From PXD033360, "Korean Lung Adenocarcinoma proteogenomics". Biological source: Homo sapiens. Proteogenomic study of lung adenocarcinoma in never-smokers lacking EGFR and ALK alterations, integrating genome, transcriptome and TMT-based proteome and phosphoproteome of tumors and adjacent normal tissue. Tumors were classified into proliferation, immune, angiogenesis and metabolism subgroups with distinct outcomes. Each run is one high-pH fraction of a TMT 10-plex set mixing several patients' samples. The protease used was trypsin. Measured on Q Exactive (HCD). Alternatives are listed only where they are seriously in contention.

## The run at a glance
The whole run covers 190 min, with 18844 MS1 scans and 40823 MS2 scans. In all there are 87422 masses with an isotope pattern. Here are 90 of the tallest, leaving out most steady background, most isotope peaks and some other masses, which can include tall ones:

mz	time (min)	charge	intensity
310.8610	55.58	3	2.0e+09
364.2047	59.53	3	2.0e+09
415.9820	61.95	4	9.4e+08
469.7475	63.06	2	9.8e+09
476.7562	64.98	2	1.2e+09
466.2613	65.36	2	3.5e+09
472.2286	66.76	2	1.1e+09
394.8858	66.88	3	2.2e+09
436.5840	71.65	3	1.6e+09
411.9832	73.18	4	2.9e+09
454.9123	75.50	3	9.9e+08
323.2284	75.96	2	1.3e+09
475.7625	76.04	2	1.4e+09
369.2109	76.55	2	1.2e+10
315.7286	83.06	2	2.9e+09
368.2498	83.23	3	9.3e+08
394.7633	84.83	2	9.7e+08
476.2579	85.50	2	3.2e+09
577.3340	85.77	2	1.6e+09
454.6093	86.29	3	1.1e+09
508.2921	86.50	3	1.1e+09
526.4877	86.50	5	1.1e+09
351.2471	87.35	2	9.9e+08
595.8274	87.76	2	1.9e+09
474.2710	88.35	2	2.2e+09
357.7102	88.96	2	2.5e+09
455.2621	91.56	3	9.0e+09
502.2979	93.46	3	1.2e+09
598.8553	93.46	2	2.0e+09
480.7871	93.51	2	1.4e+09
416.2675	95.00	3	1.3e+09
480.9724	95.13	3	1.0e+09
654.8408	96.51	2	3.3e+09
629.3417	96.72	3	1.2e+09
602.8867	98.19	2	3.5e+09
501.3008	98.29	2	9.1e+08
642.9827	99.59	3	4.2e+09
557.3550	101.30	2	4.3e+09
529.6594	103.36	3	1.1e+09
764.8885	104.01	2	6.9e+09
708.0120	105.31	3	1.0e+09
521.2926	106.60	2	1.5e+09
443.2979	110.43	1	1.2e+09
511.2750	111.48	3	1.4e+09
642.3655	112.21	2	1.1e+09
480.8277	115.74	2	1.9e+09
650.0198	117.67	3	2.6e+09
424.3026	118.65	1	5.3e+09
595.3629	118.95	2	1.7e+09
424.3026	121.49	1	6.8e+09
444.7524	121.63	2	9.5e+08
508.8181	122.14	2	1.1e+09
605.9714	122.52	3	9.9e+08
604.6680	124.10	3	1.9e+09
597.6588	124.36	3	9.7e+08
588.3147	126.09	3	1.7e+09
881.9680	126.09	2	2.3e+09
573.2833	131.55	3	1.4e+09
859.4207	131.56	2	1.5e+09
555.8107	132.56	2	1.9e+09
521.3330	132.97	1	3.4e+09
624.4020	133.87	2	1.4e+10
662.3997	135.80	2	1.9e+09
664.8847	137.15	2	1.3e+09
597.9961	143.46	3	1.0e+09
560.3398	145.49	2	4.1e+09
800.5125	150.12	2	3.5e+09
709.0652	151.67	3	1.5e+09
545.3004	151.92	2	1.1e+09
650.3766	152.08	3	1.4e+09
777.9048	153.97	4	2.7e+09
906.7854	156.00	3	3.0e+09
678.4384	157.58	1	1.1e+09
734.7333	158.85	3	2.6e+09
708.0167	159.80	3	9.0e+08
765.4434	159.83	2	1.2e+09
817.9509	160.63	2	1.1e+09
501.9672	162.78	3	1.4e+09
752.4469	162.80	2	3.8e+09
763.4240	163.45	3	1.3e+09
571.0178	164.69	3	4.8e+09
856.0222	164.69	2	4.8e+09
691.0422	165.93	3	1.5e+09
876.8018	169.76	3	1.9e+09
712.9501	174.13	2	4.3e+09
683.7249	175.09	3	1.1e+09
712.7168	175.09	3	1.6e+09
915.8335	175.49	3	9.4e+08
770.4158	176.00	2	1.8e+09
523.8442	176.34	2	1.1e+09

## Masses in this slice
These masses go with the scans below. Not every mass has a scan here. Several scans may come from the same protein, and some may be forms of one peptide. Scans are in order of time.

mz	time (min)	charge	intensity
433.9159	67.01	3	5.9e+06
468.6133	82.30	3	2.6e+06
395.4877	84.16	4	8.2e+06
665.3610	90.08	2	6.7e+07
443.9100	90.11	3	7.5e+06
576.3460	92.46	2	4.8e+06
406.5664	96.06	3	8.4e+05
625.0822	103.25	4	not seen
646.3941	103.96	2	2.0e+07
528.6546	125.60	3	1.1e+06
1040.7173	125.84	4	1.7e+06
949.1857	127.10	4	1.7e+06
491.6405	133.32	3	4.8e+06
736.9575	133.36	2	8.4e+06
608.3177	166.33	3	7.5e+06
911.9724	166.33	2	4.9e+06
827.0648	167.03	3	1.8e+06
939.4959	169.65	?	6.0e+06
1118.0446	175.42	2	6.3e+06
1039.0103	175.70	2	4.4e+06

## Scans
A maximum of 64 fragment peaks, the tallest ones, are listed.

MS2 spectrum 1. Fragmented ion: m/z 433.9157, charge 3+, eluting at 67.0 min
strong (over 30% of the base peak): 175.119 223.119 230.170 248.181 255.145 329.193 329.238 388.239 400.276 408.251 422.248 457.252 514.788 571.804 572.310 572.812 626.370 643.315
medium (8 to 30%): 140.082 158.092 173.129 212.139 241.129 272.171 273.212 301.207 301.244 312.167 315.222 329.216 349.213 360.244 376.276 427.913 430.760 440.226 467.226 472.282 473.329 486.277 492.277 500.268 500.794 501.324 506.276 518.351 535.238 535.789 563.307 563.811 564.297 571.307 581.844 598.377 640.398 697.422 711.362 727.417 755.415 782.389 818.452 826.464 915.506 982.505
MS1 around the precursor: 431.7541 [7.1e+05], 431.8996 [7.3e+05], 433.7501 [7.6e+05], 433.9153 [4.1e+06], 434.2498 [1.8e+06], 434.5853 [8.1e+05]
Proposed peptide: [TMT6plex]-ASLRGEQGPR (near certain, 99%)
Matched peaks: 388.24 b2 | 230.17 cleaved tag | 175.12 y1 | 643.32 y6 | 514.79 b8^2 | 457.25 y4 | 255.15 y2-NH3 | 422.25 b6^2 | 329.19 y3 | 486.28 b7^2 | 501.32 b3 | 782.39 y7-NH3 | 301.21 b1 | 697.42 b5-NH3 | 640.40 b4-NH3 | 158.09 y1-NH3 | 506.28 b8-NH3^2 | 312.17 y3-NH3 | 440.23 y4-NH3 | 982.51 y9-NH3 | 329.22 b4^2 | 826.46 b6-NH3 | 473.33 a3 | 272.17 y2 | 360.24 a2 | 273.21 a1 | 500.27 y9^2 | 349.21 b5-NH3^2 | 427.91 p-H2O^3

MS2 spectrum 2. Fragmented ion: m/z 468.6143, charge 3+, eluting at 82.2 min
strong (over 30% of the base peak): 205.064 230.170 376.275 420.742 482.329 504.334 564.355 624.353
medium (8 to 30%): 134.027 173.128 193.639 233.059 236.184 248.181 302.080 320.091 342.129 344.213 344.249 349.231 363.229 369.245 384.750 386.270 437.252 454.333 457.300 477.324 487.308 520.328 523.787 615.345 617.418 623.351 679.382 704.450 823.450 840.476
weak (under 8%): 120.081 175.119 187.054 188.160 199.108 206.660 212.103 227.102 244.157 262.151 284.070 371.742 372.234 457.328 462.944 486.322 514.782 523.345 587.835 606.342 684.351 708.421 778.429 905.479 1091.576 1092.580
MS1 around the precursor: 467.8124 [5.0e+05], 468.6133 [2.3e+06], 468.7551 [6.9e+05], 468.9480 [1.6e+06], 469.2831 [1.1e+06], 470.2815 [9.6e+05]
Proposed peptide: [TMT6plex]-RLPEDSTK[TMT6plex] (near certain, 99%)
Matched peaks: 376.28 y1 | 420.74 b5^2 | 230.17 cleaved tag | 482.33 b2-NH3 | 564.36 y3 | 477.32 y2 | 193.64 b1^2 | 679.38 y4 | 823.45 b5-NH3 | 363.23 b4^2 | 840.48 b5 | 386.27 b1 | 342.13 internal-PED | 905.48 y6 | 708.42 b4-NH3 | 514.78 b7^2

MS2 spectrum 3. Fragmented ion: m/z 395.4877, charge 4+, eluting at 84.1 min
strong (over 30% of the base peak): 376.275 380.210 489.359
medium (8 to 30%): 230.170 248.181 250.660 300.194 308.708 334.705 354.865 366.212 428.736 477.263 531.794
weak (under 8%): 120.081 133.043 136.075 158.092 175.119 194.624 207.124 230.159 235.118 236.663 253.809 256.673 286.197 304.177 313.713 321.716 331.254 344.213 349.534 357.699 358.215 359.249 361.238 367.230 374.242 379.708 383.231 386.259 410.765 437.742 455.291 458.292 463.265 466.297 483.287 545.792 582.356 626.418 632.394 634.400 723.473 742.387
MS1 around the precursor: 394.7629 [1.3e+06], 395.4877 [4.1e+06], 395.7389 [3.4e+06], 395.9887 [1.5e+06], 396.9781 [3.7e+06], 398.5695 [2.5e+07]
Proposed peptide: [TMT6plex]-NRVC[Carbamidomethyl]PPHLK[TMT6plex] (near certain, 99%)
Matched peaks: 380.21 b4^2 | 376.28 y1 | 489.36 y2 | 230.17 cleaved tag | 477.26 b6^2 | 428.74 b5^2 | 250.66 b2^2 | 300.19 b3^2 | 133.04 imm(C(cam)) | 626.42 y3 | 545.79 b7^2 | 483.29 b2-NH3 | 313.71 y3^2 | 582.36 b3-NH3 | 235.12 internal-PH | 207.12 internal-PH-CO | 723.47 y4 | 359.25 y1-NH3 | 344.21 b1 | 410.77 y5^2 | 742.39 b4-NH3

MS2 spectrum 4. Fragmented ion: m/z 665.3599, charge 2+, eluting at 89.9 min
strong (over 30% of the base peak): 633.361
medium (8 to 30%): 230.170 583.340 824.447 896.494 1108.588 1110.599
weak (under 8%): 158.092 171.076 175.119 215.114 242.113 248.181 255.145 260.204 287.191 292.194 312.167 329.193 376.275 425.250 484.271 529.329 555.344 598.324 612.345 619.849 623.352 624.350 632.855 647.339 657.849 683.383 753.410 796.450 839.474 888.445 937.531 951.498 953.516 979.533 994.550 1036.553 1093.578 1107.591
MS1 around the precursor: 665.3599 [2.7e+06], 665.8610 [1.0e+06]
Proposed peptide: [TMT6plex]-GM[Oxidation]GGVP[Oxidation]GALGPR (likely, 70%)
Matched peaks: 633.36 p-CH4SO^2 | 230.17 cleaved tag | 896.49 y10 | 583.34 b5-CH4SO | 824.45 b8-CH4SO | 312.17 y3-NH3 | 255.15 y2-NH3 | 683.38 y7 | 937.53 b9-CH4SO | 484.27 b4-CH4SO | 839.47 y9 | 287.19 b1 | 647.34 b5 | 979.53 y11-CH4SO | 994.55 b10-CH4SO | 175.12 y1 | 329.19 y3 | 753.41 b7-CH4SO | 425.25 y4-NH3 | 158.09 y1-NH3 | 888.45 b8

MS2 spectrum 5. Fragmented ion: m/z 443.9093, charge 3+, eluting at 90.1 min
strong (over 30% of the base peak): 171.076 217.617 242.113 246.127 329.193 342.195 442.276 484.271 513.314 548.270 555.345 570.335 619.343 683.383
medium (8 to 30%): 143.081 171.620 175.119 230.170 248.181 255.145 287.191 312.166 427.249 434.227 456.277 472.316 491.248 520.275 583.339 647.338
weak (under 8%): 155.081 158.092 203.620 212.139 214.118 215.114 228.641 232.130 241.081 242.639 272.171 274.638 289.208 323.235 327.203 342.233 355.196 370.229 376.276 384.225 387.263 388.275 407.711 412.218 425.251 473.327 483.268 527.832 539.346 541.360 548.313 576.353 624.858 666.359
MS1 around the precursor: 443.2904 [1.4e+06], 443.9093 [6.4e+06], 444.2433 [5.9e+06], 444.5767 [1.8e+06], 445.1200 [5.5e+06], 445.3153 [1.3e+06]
Proposed peptide: [TMT6plex]-GM[Oxidation]GGVP[Oxidation]GALGPR (very likely, 90%)
Matched peaks: 683.38 y7 | 548.27 b4 | 484.27 b4-CH4SO | 570.34 y6 | 171.08 internal-P[Oxidation]G | 242.11 internal-P[Oxidation]GA | 619.34 a5 | 342.20 y7^2 | 329.19 y3 | 513.31 y5 | 442.28 y4 | 312.17 y3-NH3 | 230.17 cleaved tag | 287.19 b1 | 143.08 internal-P[Oxidation]G-CO | 491.25 b3 | 255.15 y2-NH3 | 434.23 b2 | 583.34 b5-CH4SO | 427.25 b3-CH4SO | 647.34 b5 | 175.12 y1 | 520.28 a4 | 666.36 y7-NH3 | 425.25 y4-NH3 | 155.08 internal-GP | 370.23 b2-CH4SO | 272.17 y2 | 214.12 internal-GGV | 158.09 y1-NH3 | 355.20 internal-P[Oxidation]GAL | 412.22 internal-P[Oxidation]GALG

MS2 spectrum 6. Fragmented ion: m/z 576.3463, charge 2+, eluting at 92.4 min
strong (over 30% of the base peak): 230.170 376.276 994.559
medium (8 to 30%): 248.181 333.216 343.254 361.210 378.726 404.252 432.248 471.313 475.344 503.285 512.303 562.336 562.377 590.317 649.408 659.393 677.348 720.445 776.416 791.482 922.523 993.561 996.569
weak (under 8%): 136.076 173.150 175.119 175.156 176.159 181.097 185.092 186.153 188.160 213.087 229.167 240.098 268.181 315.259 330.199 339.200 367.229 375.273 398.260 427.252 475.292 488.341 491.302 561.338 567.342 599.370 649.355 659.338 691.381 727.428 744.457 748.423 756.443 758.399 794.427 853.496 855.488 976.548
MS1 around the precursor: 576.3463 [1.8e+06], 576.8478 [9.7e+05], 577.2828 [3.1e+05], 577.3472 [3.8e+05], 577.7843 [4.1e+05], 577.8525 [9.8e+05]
Proposed peptide: [TMT6plex]-MAASSVK[TMT6plex] (near certain, 99%)
Matched peaks: 230.17 cleaved tag | 376.28 y1 | 361.21 b1 | 432.25 b2 | 791.48 y6 | 503.29 b3 | 333.22 a1 | 649.41 y4 | 720.45 y5 | 677.35 b5 | 590.32 b4 | 562.38 y3 | 776.42 b6 | 475.34 y2 | 404.25 a2 | 659.34 b5-H2O | 748.42 a6 | 475.29 a3 | 758.40 b6-H2O | 649.36 a5 | 567.34 p-H2O^2

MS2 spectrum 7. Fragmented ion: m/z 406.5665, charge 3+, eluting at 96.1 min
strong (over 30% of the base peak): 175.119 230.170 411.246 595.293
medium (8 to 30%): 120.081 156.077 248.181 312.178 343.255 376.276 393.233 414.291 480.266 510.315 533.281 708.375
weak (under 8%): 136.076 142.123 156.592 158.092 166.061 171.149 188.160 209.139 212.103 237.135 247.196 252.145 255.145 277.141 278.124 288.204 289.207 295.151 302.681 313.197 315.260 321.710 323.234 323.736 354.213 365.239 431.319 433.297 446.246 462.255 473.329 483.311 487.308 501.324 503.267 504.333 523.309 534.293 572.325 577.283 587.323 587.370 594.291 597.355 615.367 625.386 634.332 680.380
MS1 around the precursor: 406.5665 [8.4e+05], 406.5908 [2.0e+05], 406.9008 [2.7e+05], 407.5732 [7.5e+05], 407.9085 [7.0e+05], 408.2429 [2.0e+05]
Proposed peptide: [TMT6plex]-YSDIVVHR (near certain, 99%)
Matched peaks: 595.29 b3 | 230.17 cleaved tag | 411.25 y3 | 175.12 y1 | 510.32 y4 | 312.18 y2 | 393.23 b1 | 708.38 b4 | 480.27 b2 | 295.15 y2-NH3 | 237.14 internal-VH | 136.08 imm(Y) | 365.24 a1 | 158.09 y1-NH3 | 462.26 b2-H2O | 680.38 a4 | 156.59 y2^2 | 209.14 internal-VH-CO | 577.28 b3-H2O

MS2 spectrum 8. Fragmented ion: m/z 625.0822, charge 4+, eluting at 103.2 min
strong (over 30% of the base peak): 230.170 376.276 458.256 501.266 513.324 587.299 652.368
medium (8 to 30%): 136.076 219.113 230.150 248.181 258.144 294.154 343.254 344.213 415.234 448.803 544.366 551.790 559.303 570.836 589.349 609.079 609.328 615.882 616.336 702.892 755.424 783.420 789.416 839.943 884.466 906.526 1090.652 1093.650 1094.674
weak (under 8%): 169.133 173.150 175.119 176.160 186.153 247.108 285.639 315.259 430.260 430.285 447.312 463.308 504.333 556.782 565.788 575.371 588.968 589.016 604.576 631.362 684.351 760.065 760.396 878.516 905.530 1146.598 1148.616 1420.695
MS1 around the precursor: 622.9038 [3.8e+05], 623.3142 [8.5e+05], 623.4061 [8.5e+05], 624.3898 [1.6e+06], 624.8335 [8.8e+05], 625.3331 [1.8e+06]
Proposed peptide: [TMT6plex]-NNEPVM[Oxidation]YTYDEYK[TMT6plex]K[TMT6plex] (very likely, 90%)
Matched peaks: 587.30 b3 | 230.17 cleaved tag | 652.37 y6^2 | 458.26 b2 | 376.28 y1 | 513.32 y4^2 | 609.33 p-CH4SO^4+i | 559.30 a3 | 570.84 y5^2 | 136.08 imm(Y) | 609.08 p-CH4SO^4 | 702.89 y7^2 | 448.80 y3^2 | 783.42 b5 | 344.21 b1 | 755.42 a5 | 684.35 b4 | 430.26 a2

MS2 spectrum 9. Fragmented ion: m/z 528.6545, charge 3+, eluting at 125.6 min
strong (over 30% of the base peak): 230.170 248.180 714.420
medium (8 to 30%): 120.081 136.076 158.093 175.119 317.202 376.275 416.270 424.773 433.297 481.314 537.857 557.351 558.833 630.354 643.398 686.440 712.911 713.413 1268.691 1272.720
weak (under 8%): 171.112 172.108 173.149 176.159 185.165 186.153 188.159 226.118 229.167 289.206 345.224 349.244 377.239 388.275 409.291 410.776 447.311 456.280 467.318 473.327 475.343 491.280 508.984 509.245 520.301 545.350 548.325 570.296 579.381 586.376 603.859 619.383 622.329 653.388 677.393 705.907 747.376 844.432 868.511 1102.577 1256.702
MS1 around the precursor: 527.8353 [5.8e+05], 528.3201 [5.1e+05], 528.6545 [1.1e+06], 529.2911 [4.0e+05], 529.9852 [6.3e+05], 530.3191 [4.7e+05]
Proposed peptide: [TMT6plex]-FNK[TMT6plex]LLYNGR isolated at M+1 (near certain, 99%)
Matched peaks: 230.17 cleaved tag | 136.08 imm(Y) | 424.77 b3^2 | 120.08 imm(F) | 481.31 b4^2 | 175.12 y1 | 537.86 b5^2 | 158.09 y1-NH3 | 622.33 y5 | 509.25 y4 | 603.86 y8^2 | 619.38 b6^2 | 377.24 b1 | 349.24 a1 | 491.28 b2

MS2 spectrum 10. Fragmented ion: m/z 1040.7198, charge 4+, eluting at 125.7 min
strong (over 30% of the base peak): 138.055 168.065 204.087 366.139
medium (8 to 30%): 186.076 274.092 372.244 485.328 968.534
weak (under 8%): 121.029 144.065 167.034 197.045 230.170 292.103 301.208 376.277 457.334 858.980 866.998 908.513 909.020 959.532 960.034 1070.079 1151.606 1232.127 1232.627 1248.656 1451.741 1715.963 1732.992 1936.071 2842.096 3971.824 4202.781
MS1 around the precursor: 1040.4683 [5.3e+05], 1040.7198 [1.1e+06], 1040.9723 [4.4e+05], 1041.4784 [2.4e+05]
Proposed peptide: [TMT6plex]-AAIPSALDTNSSK[TMT6plex] plus an N-glycan near 2426 Da; its composition is open, taking the precursor as the M+1 isotope peak (very likely, 90%)
Matched peaks: 138.06 HexNAc fragment | 204.09 HexNAc | 168.07 HexNAc-2H2O | 366.14 HexHexNAc | 186.08 HexNAc-H2O | 968.53 Y1^2 | 485.33 b3 | 372.24 b2 | 1936.07 Y1 | 144.07 HexNAc fragment | 1070.08 Y2^2 | 1151.61 y9 | 867.00 Y0^2 | 457.33 a3 | 230.17 cleaved tag | 1232.63 Y4^2+i | 301.21 b1 | 1732.99 Y0 | 1232.13 Y4^2 | 376.28 y1 | 1248.66 y10

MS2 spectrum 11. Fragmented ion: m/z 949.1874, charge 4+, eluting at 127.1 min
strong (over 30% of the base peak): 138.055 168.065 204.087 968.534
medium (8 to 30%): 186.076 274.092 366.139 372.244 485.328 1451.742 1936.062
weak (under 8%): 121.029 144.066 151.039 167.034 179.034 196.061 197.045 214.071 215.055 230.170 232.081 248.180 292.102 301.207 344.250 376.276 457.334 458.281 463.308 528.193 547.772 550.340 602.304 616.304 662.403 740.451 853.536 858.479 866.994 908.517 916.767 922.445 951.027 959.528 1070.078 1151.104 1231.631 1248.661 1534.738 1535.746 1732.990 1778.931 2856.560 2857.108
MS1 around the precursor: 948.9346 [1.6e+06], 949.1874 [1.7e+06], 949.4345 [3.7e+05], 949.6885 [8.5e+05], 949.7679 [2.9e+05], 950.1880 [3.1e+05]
Proposed peptide: [TMT6plex]-AAIPSALDTNSSK[TMT6plex], glycosylated (about 2061 Da of glycan, composition uncertain) (very likely, 90%)
Matched peaks: 138.06 HexNAc fragment | 204.09 HexNAc | 168.07 HexNAc-2H2O | 968.53 Y1^2 | 366.14 HexHexNAc | 485.33 b3 | 186.08 HexNAc-H2O | 372.24 b2 | 1936.06 Y1 | 1070.08 Y2^2 | 144.07 HexNAc fragment | 230.17 cleaved tag | 866.99 Y0^2 | 301.21 b1 | 1151.10 Y3^2 | 1248.66 y10 | 457.33 a3 | 376.28 y1 | 463.31 y2 | 1231.63 y10-NH3 | 1732.99 Y0 | 740.45 b6 | 550.34 y3 | 344.25 a2 | 853.54 b7 | 528.19 Hex2HexNAc

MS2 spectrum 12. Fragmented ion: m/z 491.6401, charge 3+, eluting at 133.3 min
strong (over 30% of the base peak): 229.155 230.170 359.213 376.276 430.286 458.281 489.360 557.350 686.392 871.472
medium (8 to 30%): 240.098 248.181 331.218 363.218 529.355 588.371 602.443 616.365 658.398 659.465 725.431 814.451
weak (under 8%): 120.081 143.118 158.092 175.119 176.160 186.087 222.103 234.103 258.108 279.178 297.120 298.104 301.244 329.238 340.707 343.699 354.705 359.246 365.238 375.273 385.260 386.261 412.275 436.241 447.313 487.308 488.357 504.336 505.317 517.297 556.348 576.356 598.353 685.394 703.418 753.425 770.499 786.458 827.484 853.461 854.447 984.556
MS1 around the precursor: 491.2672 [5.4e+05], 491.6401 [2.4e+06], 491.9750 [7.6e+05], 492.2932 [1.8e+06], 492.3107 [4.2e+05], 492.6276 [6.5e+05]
Proposed peptide: [TMT6plex]-EVVEQGLLK[TMT6plex] (near certain, 99%)
Matched peaks: 489.36 y2 | 376.28 y1 | 458.28 b2 | 557.35 b3 | 686.39 b4 | 871.47 b6 | 359.21 b1 | 230.17 cleaved tag | 430.29 a2 | 659.47 y4 | 814.45 b5 | 529.36 a3 | 602.44 y3 | 331.22 a1 | 240.10 internal-EQ-H2O | 658.40 a4 | 854.45 b6-NH3 | 186.09 internal-QG | 770.50 y5-NH3 | 786.46 a5 | 984.56 b7 | 359.25 y1-NH3 | 258.11 internal-EQ | 853.46 b6-H2O | 158.09 internal-QG-CO

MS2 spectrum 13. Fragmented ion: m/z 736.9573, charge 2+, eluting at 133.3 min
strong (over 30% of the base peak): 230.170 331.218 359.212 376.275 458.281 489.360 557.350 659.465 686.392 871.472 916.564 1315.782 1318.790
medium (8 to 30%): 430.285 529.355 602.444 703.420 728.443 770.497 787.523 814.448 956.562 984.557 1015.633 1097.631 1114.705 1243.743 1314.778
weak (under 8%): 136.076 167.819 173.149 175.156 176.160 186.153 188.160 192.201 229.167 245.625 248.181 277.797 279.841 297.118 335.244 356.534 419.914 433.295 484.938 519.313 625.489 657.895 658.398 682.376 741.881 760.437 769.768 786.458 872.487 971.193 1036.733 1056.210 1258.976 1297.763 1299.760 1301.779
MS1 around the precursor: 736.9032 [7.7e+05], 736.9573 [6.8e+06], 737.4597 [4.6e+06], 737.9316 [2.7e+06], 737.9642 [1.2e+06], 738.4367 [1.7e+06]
Same neutral mass as scan 12, at another charge and at about the same time. Shared peaks include that scan's b4, b5, b6, b7, y1, y2, y3 and y4.
Proposed peptide: [TMT6plex]-EVVEQGLLK[TMT6plex] (near certain, 99%)
Matched peaks: 230.17 cleaved tag | 359.21 b1 | 376.28 y1 | 458.28 b2 | 686.39 b4 | 871.47 b6 | 557.35 b3 | 659.47 y4 | 489.36 y2 | 916.56 y6 | 331.22 a1 | 787.52 y5 | 984.56 b7 | 814.45 b5 | 430.29 a2 | 1015.63 y7 | 1114.71 y8 | 1097.63 b8 | 770.50 y5-NH3 | 602.44 y3 | 956.56 a7 | 529.36 a3 | 728.44 p-NH3^2 | 658.40 a4 | 786.46 a5

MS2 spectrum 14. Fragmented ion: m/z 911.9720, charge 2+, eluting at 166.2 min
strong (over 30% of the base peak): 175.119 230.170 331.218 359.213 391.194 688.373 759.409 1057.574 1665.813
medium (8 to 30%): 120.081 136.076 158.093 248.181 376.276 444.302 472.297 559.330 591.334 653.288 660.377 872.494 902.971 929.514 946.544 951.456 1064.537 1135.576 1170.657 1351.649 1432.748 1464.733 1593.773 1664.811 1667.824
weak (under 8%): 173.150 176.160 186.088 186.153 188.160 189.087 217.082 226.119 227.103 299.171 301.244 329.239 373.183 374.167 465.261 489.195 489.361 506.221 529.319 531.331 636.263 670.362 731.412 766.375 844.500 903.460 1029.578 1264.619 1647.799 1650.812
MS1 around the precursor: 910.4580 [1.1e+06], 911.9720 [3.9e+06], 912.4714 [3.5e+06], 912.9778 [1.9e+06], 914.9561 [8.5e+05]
Proposed peptide: [TMT6plex]-ELSEALGQIFDSQ[Deamidated]R (near certain, 98%)
Matched peaks: 391.19 y3 | 230.17 cleaved tag | 359.21 b1 | 759.41 b5 | 175.12 y1 | 688.37 b4 | 1057.57 b8 | 331.22 a1 | 472.30 b2 | 1464.73 y13 | 872.49 b6 | 1135.58 y10 | 1351.65 y12 | 559.33 b3 | 951.46 y8 | 120.08 imm(F) | 929.51 b7 | 1064.54 y9 | 1432.75 b11 | 444.30 a2 | 660.38 a4 | 653.29 y5 | 1170.66 b9 | 158.09 y1-NH3 | 902.97 p-H2O^2 | 374.17 y3-NH3 | 670.36 b4-H2O | 1264.62 y11 | 299.17 internal-LGQ | 217.08 internal-SE | 506.22 y4 | 186.09 internal-GQ | 1029.58 a8 | 766.38 y6 | 844.50 a6 | 903.46 p-NH3^2 | 489.20 y4-NH3 | 731.41 a5 | 373.18 y3-H2O | 189.09 internal-SE-CO | 636.26 y5-NH3 | 531.33 a3

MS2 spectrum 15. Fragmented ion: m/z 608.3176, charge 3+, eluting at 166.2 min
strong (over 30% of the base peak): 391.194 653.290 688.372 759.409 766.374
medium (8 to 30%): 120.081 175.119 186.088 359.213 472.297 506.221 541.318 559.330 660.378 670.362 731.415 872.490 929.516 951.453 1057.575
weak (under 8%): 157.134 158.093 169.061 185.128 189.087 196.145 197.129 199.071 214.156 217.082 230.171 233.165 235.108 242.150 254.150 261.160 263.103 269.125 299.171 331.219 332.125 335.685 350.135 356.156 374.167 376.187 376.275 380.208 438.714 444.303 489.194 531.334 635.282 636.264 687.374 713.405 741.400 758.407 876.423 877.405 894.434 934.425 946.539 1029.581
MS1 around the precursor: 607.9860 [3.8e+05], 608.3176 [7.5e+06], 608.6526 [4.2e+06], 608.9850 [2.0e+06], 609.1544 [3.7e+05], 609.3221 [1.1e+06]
Same neutral mass as scan 14, at another charge and at about the same time. Shared peaks include that scan's b7, b8, y1, y3, y4, y5, y6 and y8.
Proposed peptide: [TMT6plex]-ELSEALGQIFDSQ[Deamidated]R (near certain, 98%)
Matched peaks: 759.41 b5 | 688.37 b4 | 653.29 y5 | 391.19 y3 | 766.37 y6 | 951.45 y8 | 175.12 y1 | 506.22 y4 | 472.30 b2 | 660.38 a4 | 359.21 b1 | 559.33 b3 | 186.09 internal-GQ | 670.36 b4-H2O | 929.52 b7 | 872.49 b6 | 541.32 b3-H2O | 120.08 imm(F) | 731.42 a5 | 1057.58 b8 | 299.17 internal-LGQ | 934.43 y8-NH3 | 230.17 cleaved tag | 374.17 y3-NH3 | 877.41 y7-NH3 | 894.43 y7 | 158.09 y1-NH3 | 489.19 y4-NH3 | 331.22 a1 | 636.26 y5-NH3 | 741.40 b5-H2O | 263.10 internal-FD | 199.07 internal-SE-H2O | 217.08 internal-SE | 444.30 a2 | 531.33 a3 | 157.13 internal-AL-CO | 214.16 internal-QI-CO | 350.14 internal-FDS | 233.17 internal-IF-CO | 1029.58 a8 | 189.09 internal-SE-CO | 438.71 y7-H2O^2 | 185.13 internal-AL | 376.19 internal-IFD | 242.15 internal-QI | 635.28 y5-H2O | 876.42 y7-H2O | 261.16 internal-IF | 235.11 internal-FD-CO | 332.13 internal-FDS-H2O

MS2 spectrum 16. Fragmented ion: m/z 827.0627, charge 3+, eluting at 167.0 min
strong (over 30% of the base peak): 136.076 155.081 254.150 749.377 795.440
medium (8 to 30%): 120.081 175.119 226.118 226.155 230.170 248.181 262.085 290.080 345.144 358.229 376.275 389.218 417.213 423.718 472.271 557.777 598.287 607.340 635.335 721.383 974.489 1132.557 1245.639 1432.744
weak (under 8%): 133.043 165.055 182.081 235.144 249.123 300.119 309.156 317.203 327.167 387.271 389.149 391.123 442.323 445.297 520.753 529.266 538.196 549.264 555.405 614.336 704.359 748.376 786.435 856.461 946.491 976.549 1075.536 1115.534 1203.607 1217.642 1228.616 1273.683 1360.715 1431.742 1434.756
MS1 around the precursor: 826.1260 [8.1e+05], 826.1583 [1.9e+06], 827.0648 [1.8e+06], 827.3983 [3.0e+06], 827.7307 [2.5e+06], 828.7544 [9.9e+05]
Proposed peptide: [TMT6plex]-QNYNPQTGIFTC[Carbamidomethyl]EVPGVYY (near certain, 99%)
Matched peaks: 749.38 b4 | 136.08 imm(Y) | 155.08 internal-PG | 254.15 internal-VPG | 345.14 y2 | 230.17 cleaved tag | 635.34 b3 | 472.27 b2 | 1132.56 b8 | 120.08 imm(F) | 226.12 internal-PQ | 598.29 y5 | 974.49 b6 | 1245.64 b9 | 417.21 internal-PGVY | 290.08 internal-C[Carbamidomethyl]E | 721.38 a4 | 607.34 a3 | 358.23 b1 | 262.09 internal-TC[Carbamidomethyl] | 309.16 internal-PQT-H2O | 1075.54 b7 | 389.15 internal-C[Carbamidomethyl]EV | 182.08 y1 | 249.12 internal-FT | 1115.53 b8-NH3 | 327.17 internal-PQT | 1217.64 a9 | 946.49 a6 | 133.04 imm(C(cam)) | 1228.62 b9-NH3 | 538.20 internal-FTC[Carbamidomethyl]E

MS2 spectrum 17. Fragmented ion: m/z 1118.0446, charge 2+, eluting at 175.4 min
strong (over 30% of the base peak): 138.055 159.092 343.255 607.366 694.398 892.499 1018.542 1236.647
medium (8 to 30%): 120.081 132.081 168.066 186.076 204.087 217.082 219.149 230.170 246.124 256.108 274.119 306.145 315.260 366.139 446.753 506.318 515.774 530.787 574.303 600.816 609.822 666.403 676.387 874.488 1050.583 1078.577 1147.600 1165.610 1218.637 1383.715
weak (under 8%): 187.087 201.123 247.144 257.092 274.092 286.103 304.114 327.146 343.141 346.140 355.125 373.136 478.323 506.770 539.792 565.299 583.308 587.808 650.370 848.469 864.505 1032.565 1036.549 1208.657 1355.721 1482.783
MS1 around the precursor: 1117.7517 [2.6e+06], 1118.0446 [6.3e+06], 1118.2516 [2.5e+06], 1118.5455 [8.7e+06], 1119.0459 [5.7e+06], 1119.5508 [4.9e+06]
Proposed peptide: [TMT6plex]-IYTSPTWSAFVTDSSWSA (near certain, 99%)
Matched peaks: 159.09 imm(W) | 694.40 b4 | 892.50 b6 | 607.37 b3 | 1236.65 b9 | 343.26 b1 | 506.32 b2 | 230.17 cleaved tag | 874.49 b6-H2O | 1165.61 b8 | 120.08 imm(F) | 676.39 b4-H2O | 1383.72 b10 | 274.12 internal-WS | 1050.58 a7 | 1078.58 b7 | 1218.64 b9-H2O | 315.26 a1 | 1147.60 b8-H2O | 217.08 internal-TD | 246.12 internal-WS-CO | 666.40 a4 | 219.15 internal-FV-CO | 256.11 internal-WS-H2O | 306.15 internal-SAF | 864.51 a6 | 247.14 internal-FV | 286.10 internal-TDS-H2O | 304.11 internal-TDS | 1355.72 a10 | 201.12 internal-VT | 478.32 a2 | 1482.78 b11 | 1208.66 a9

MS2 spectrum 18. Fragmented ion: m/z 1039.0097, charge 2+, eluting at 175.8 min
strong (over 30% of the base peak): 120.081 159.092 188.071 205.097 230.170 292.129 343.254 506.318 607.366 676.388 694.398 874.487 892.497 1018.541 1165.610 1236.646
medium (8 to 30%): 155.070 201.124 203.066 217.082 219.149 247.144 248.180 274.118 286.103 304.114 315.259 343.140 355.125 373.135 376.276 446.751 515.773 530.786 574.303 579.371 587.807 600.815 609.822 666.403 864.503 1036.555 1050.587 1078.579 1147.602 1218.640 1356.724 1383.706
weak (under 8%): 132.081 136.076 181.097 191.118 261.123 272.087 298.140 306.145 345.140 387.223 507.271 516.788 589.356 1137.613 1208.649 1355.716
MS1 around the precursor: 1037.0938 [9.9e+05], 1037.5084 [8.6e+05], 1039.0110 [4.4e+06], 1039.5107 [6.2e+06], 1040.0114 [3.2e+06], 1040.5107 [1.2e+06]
Compared with scan 17, this peptide measures about 158.07 Da lighter. Shared peaks include that scan's b2, b3, b4, b6, b7, b8, b9 and b10.
Proposed peptide: [TMT6plex]-IYTSPTWSAFVTDSSW (near certain, 99%)
Matched peaks: 694.40 b4 | 159.09 imm(W) | 892.50 b6 | 607.37 b3 | 230.17 cleaved tag | 343.25 b1 | 120.08 imm(F) | 506.32 b2 | 292.13 y2 | 205.10 y1 | 676.39 b4-H2O | 1236.65 b9 | 874.49 b6-H2O | 1165.61 b8 | 217.08 internal-TD | 315.26 a1 | 1050.59 a7 | 286.10 internal-TDS-H2O | 219.15 internal-FV-CO | 1218.64 b9-H2O | 1383.71 b10 | 1078.58 b7 | 1147.60 b8-H2O | 304.11 internal-TDS | 201.12 internal-VT | 666.40 a4 | 864.50 a6 | 247.14 internal-FV | 579.37 a3 | 274.12 y2-H2O | 203.07 internal-DS | 136.08 imm(Y) | 1208.65 a9 | 589.36 b3-H2O | 306.15 internal-SAF | 1355.72 a10 | 1137.61 a8

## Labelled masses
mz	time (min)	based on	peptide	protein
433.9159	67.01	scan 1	[TMT6plex]-ASLRGEQGPR	COL8A1
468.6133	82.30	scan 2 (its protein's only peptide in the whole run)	[TMT6plex]-RLPEDSTK[TMT6plex]	NUDCD1 (rests on one peptide)
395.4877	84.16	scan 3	[TMT6plex]-NRVC[Carbamidomethyl]PPHLK[TMT6plex]	NUMA1
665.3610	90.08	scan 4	[TMT6plex]-GM[Oxidation]GGVP[Oxidation]GALGPR (uncertain)	COL8A1, if the peptide is right
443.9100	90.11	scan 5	[TMT6plex]-GM[Oxidation]GGVP[Oxidation]GALGPR	COL8A1
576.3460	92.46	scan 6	[TMT6plex]-MAASSVK[TMT6plex]	MYBBP1A
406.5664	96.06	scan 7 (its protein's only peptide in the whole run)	[TMT6plex]-YSDIVVHR	DIS3L (rests on one peptide)
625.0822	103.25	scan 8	[TMT6plex]-NNEPVM[Oxidation]YTYDEYK[TMT6plex]K[TMT6plex]	COL8A1
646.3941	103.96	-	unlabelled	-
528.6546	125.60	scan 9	[TMT6plex]-FNK[TMT6plex]LLYNGR isolated at M+1	COL8A1
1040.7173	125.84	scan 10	[TMT6plex]-AAIPSALDTNSSK[TMT6plex] with an N-glycan of about 2426 Da, composition not settled, taking the precursor as the M+1 isotope peak	LGALS3BP
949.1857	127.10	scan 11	[TMT6plex]-AAIPSALDTNSSK[TMT6plex] with an N-glycan of about 2061 Da, composition not settled	LGALS3BP
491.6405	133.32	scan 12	[TMT6plex]-EVVEQGLLK[TMT6plex]	MYBBP1A
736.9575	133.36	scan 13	[TMT6plex]-EVVEQGLLK[TMT6plex]	MYBBP1A
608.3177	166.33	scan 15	[TMT6plex]-ELSEALGQIFDSQ[Deamidated]R	LGALS3BP
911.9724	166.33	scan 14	[TMT6plex]-ELSEALGQIFDSQ[Deamidated]R	LGALS3BP
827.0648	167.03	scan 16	[TMT6plex]-QNYNPQTGIFTC[Carbamidomethyl]EVPGVYY	COL8A1
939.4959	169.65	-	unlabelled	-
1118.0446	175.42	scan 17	[TMT6plex]-IYTSPTWSAFVTDSSWSA	LGALS3BP
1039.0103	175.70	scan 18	[TMT6plex]-IYTSPTWSAFVTDSSW	LGALS3BP

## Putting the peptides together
- Scans 1, 5, 8, 9 and 16: 5 peptides of Collagen alpha-1(VIII) chain (COL8A1, P27658). These scans cover residues 114-123, 363-374, 635-662 and 681-694 of its 744 residues. Scan 4 may belong here too.
- Scans 6, 12 and 13: 2 peptides of Myb-binding protein 1A (MYBBP1A, Q9BQG0). These scans cover residues 253-259 and 287-295 of its 1328 residues.
- Scans 10, 11, 14, 15, 17 and 18: 4 peptides of Galectin-3-binding protein (LGALS3BP, Q08380). These scans cover residues 138-151, 408-425 and 542-554 of its 585 residues.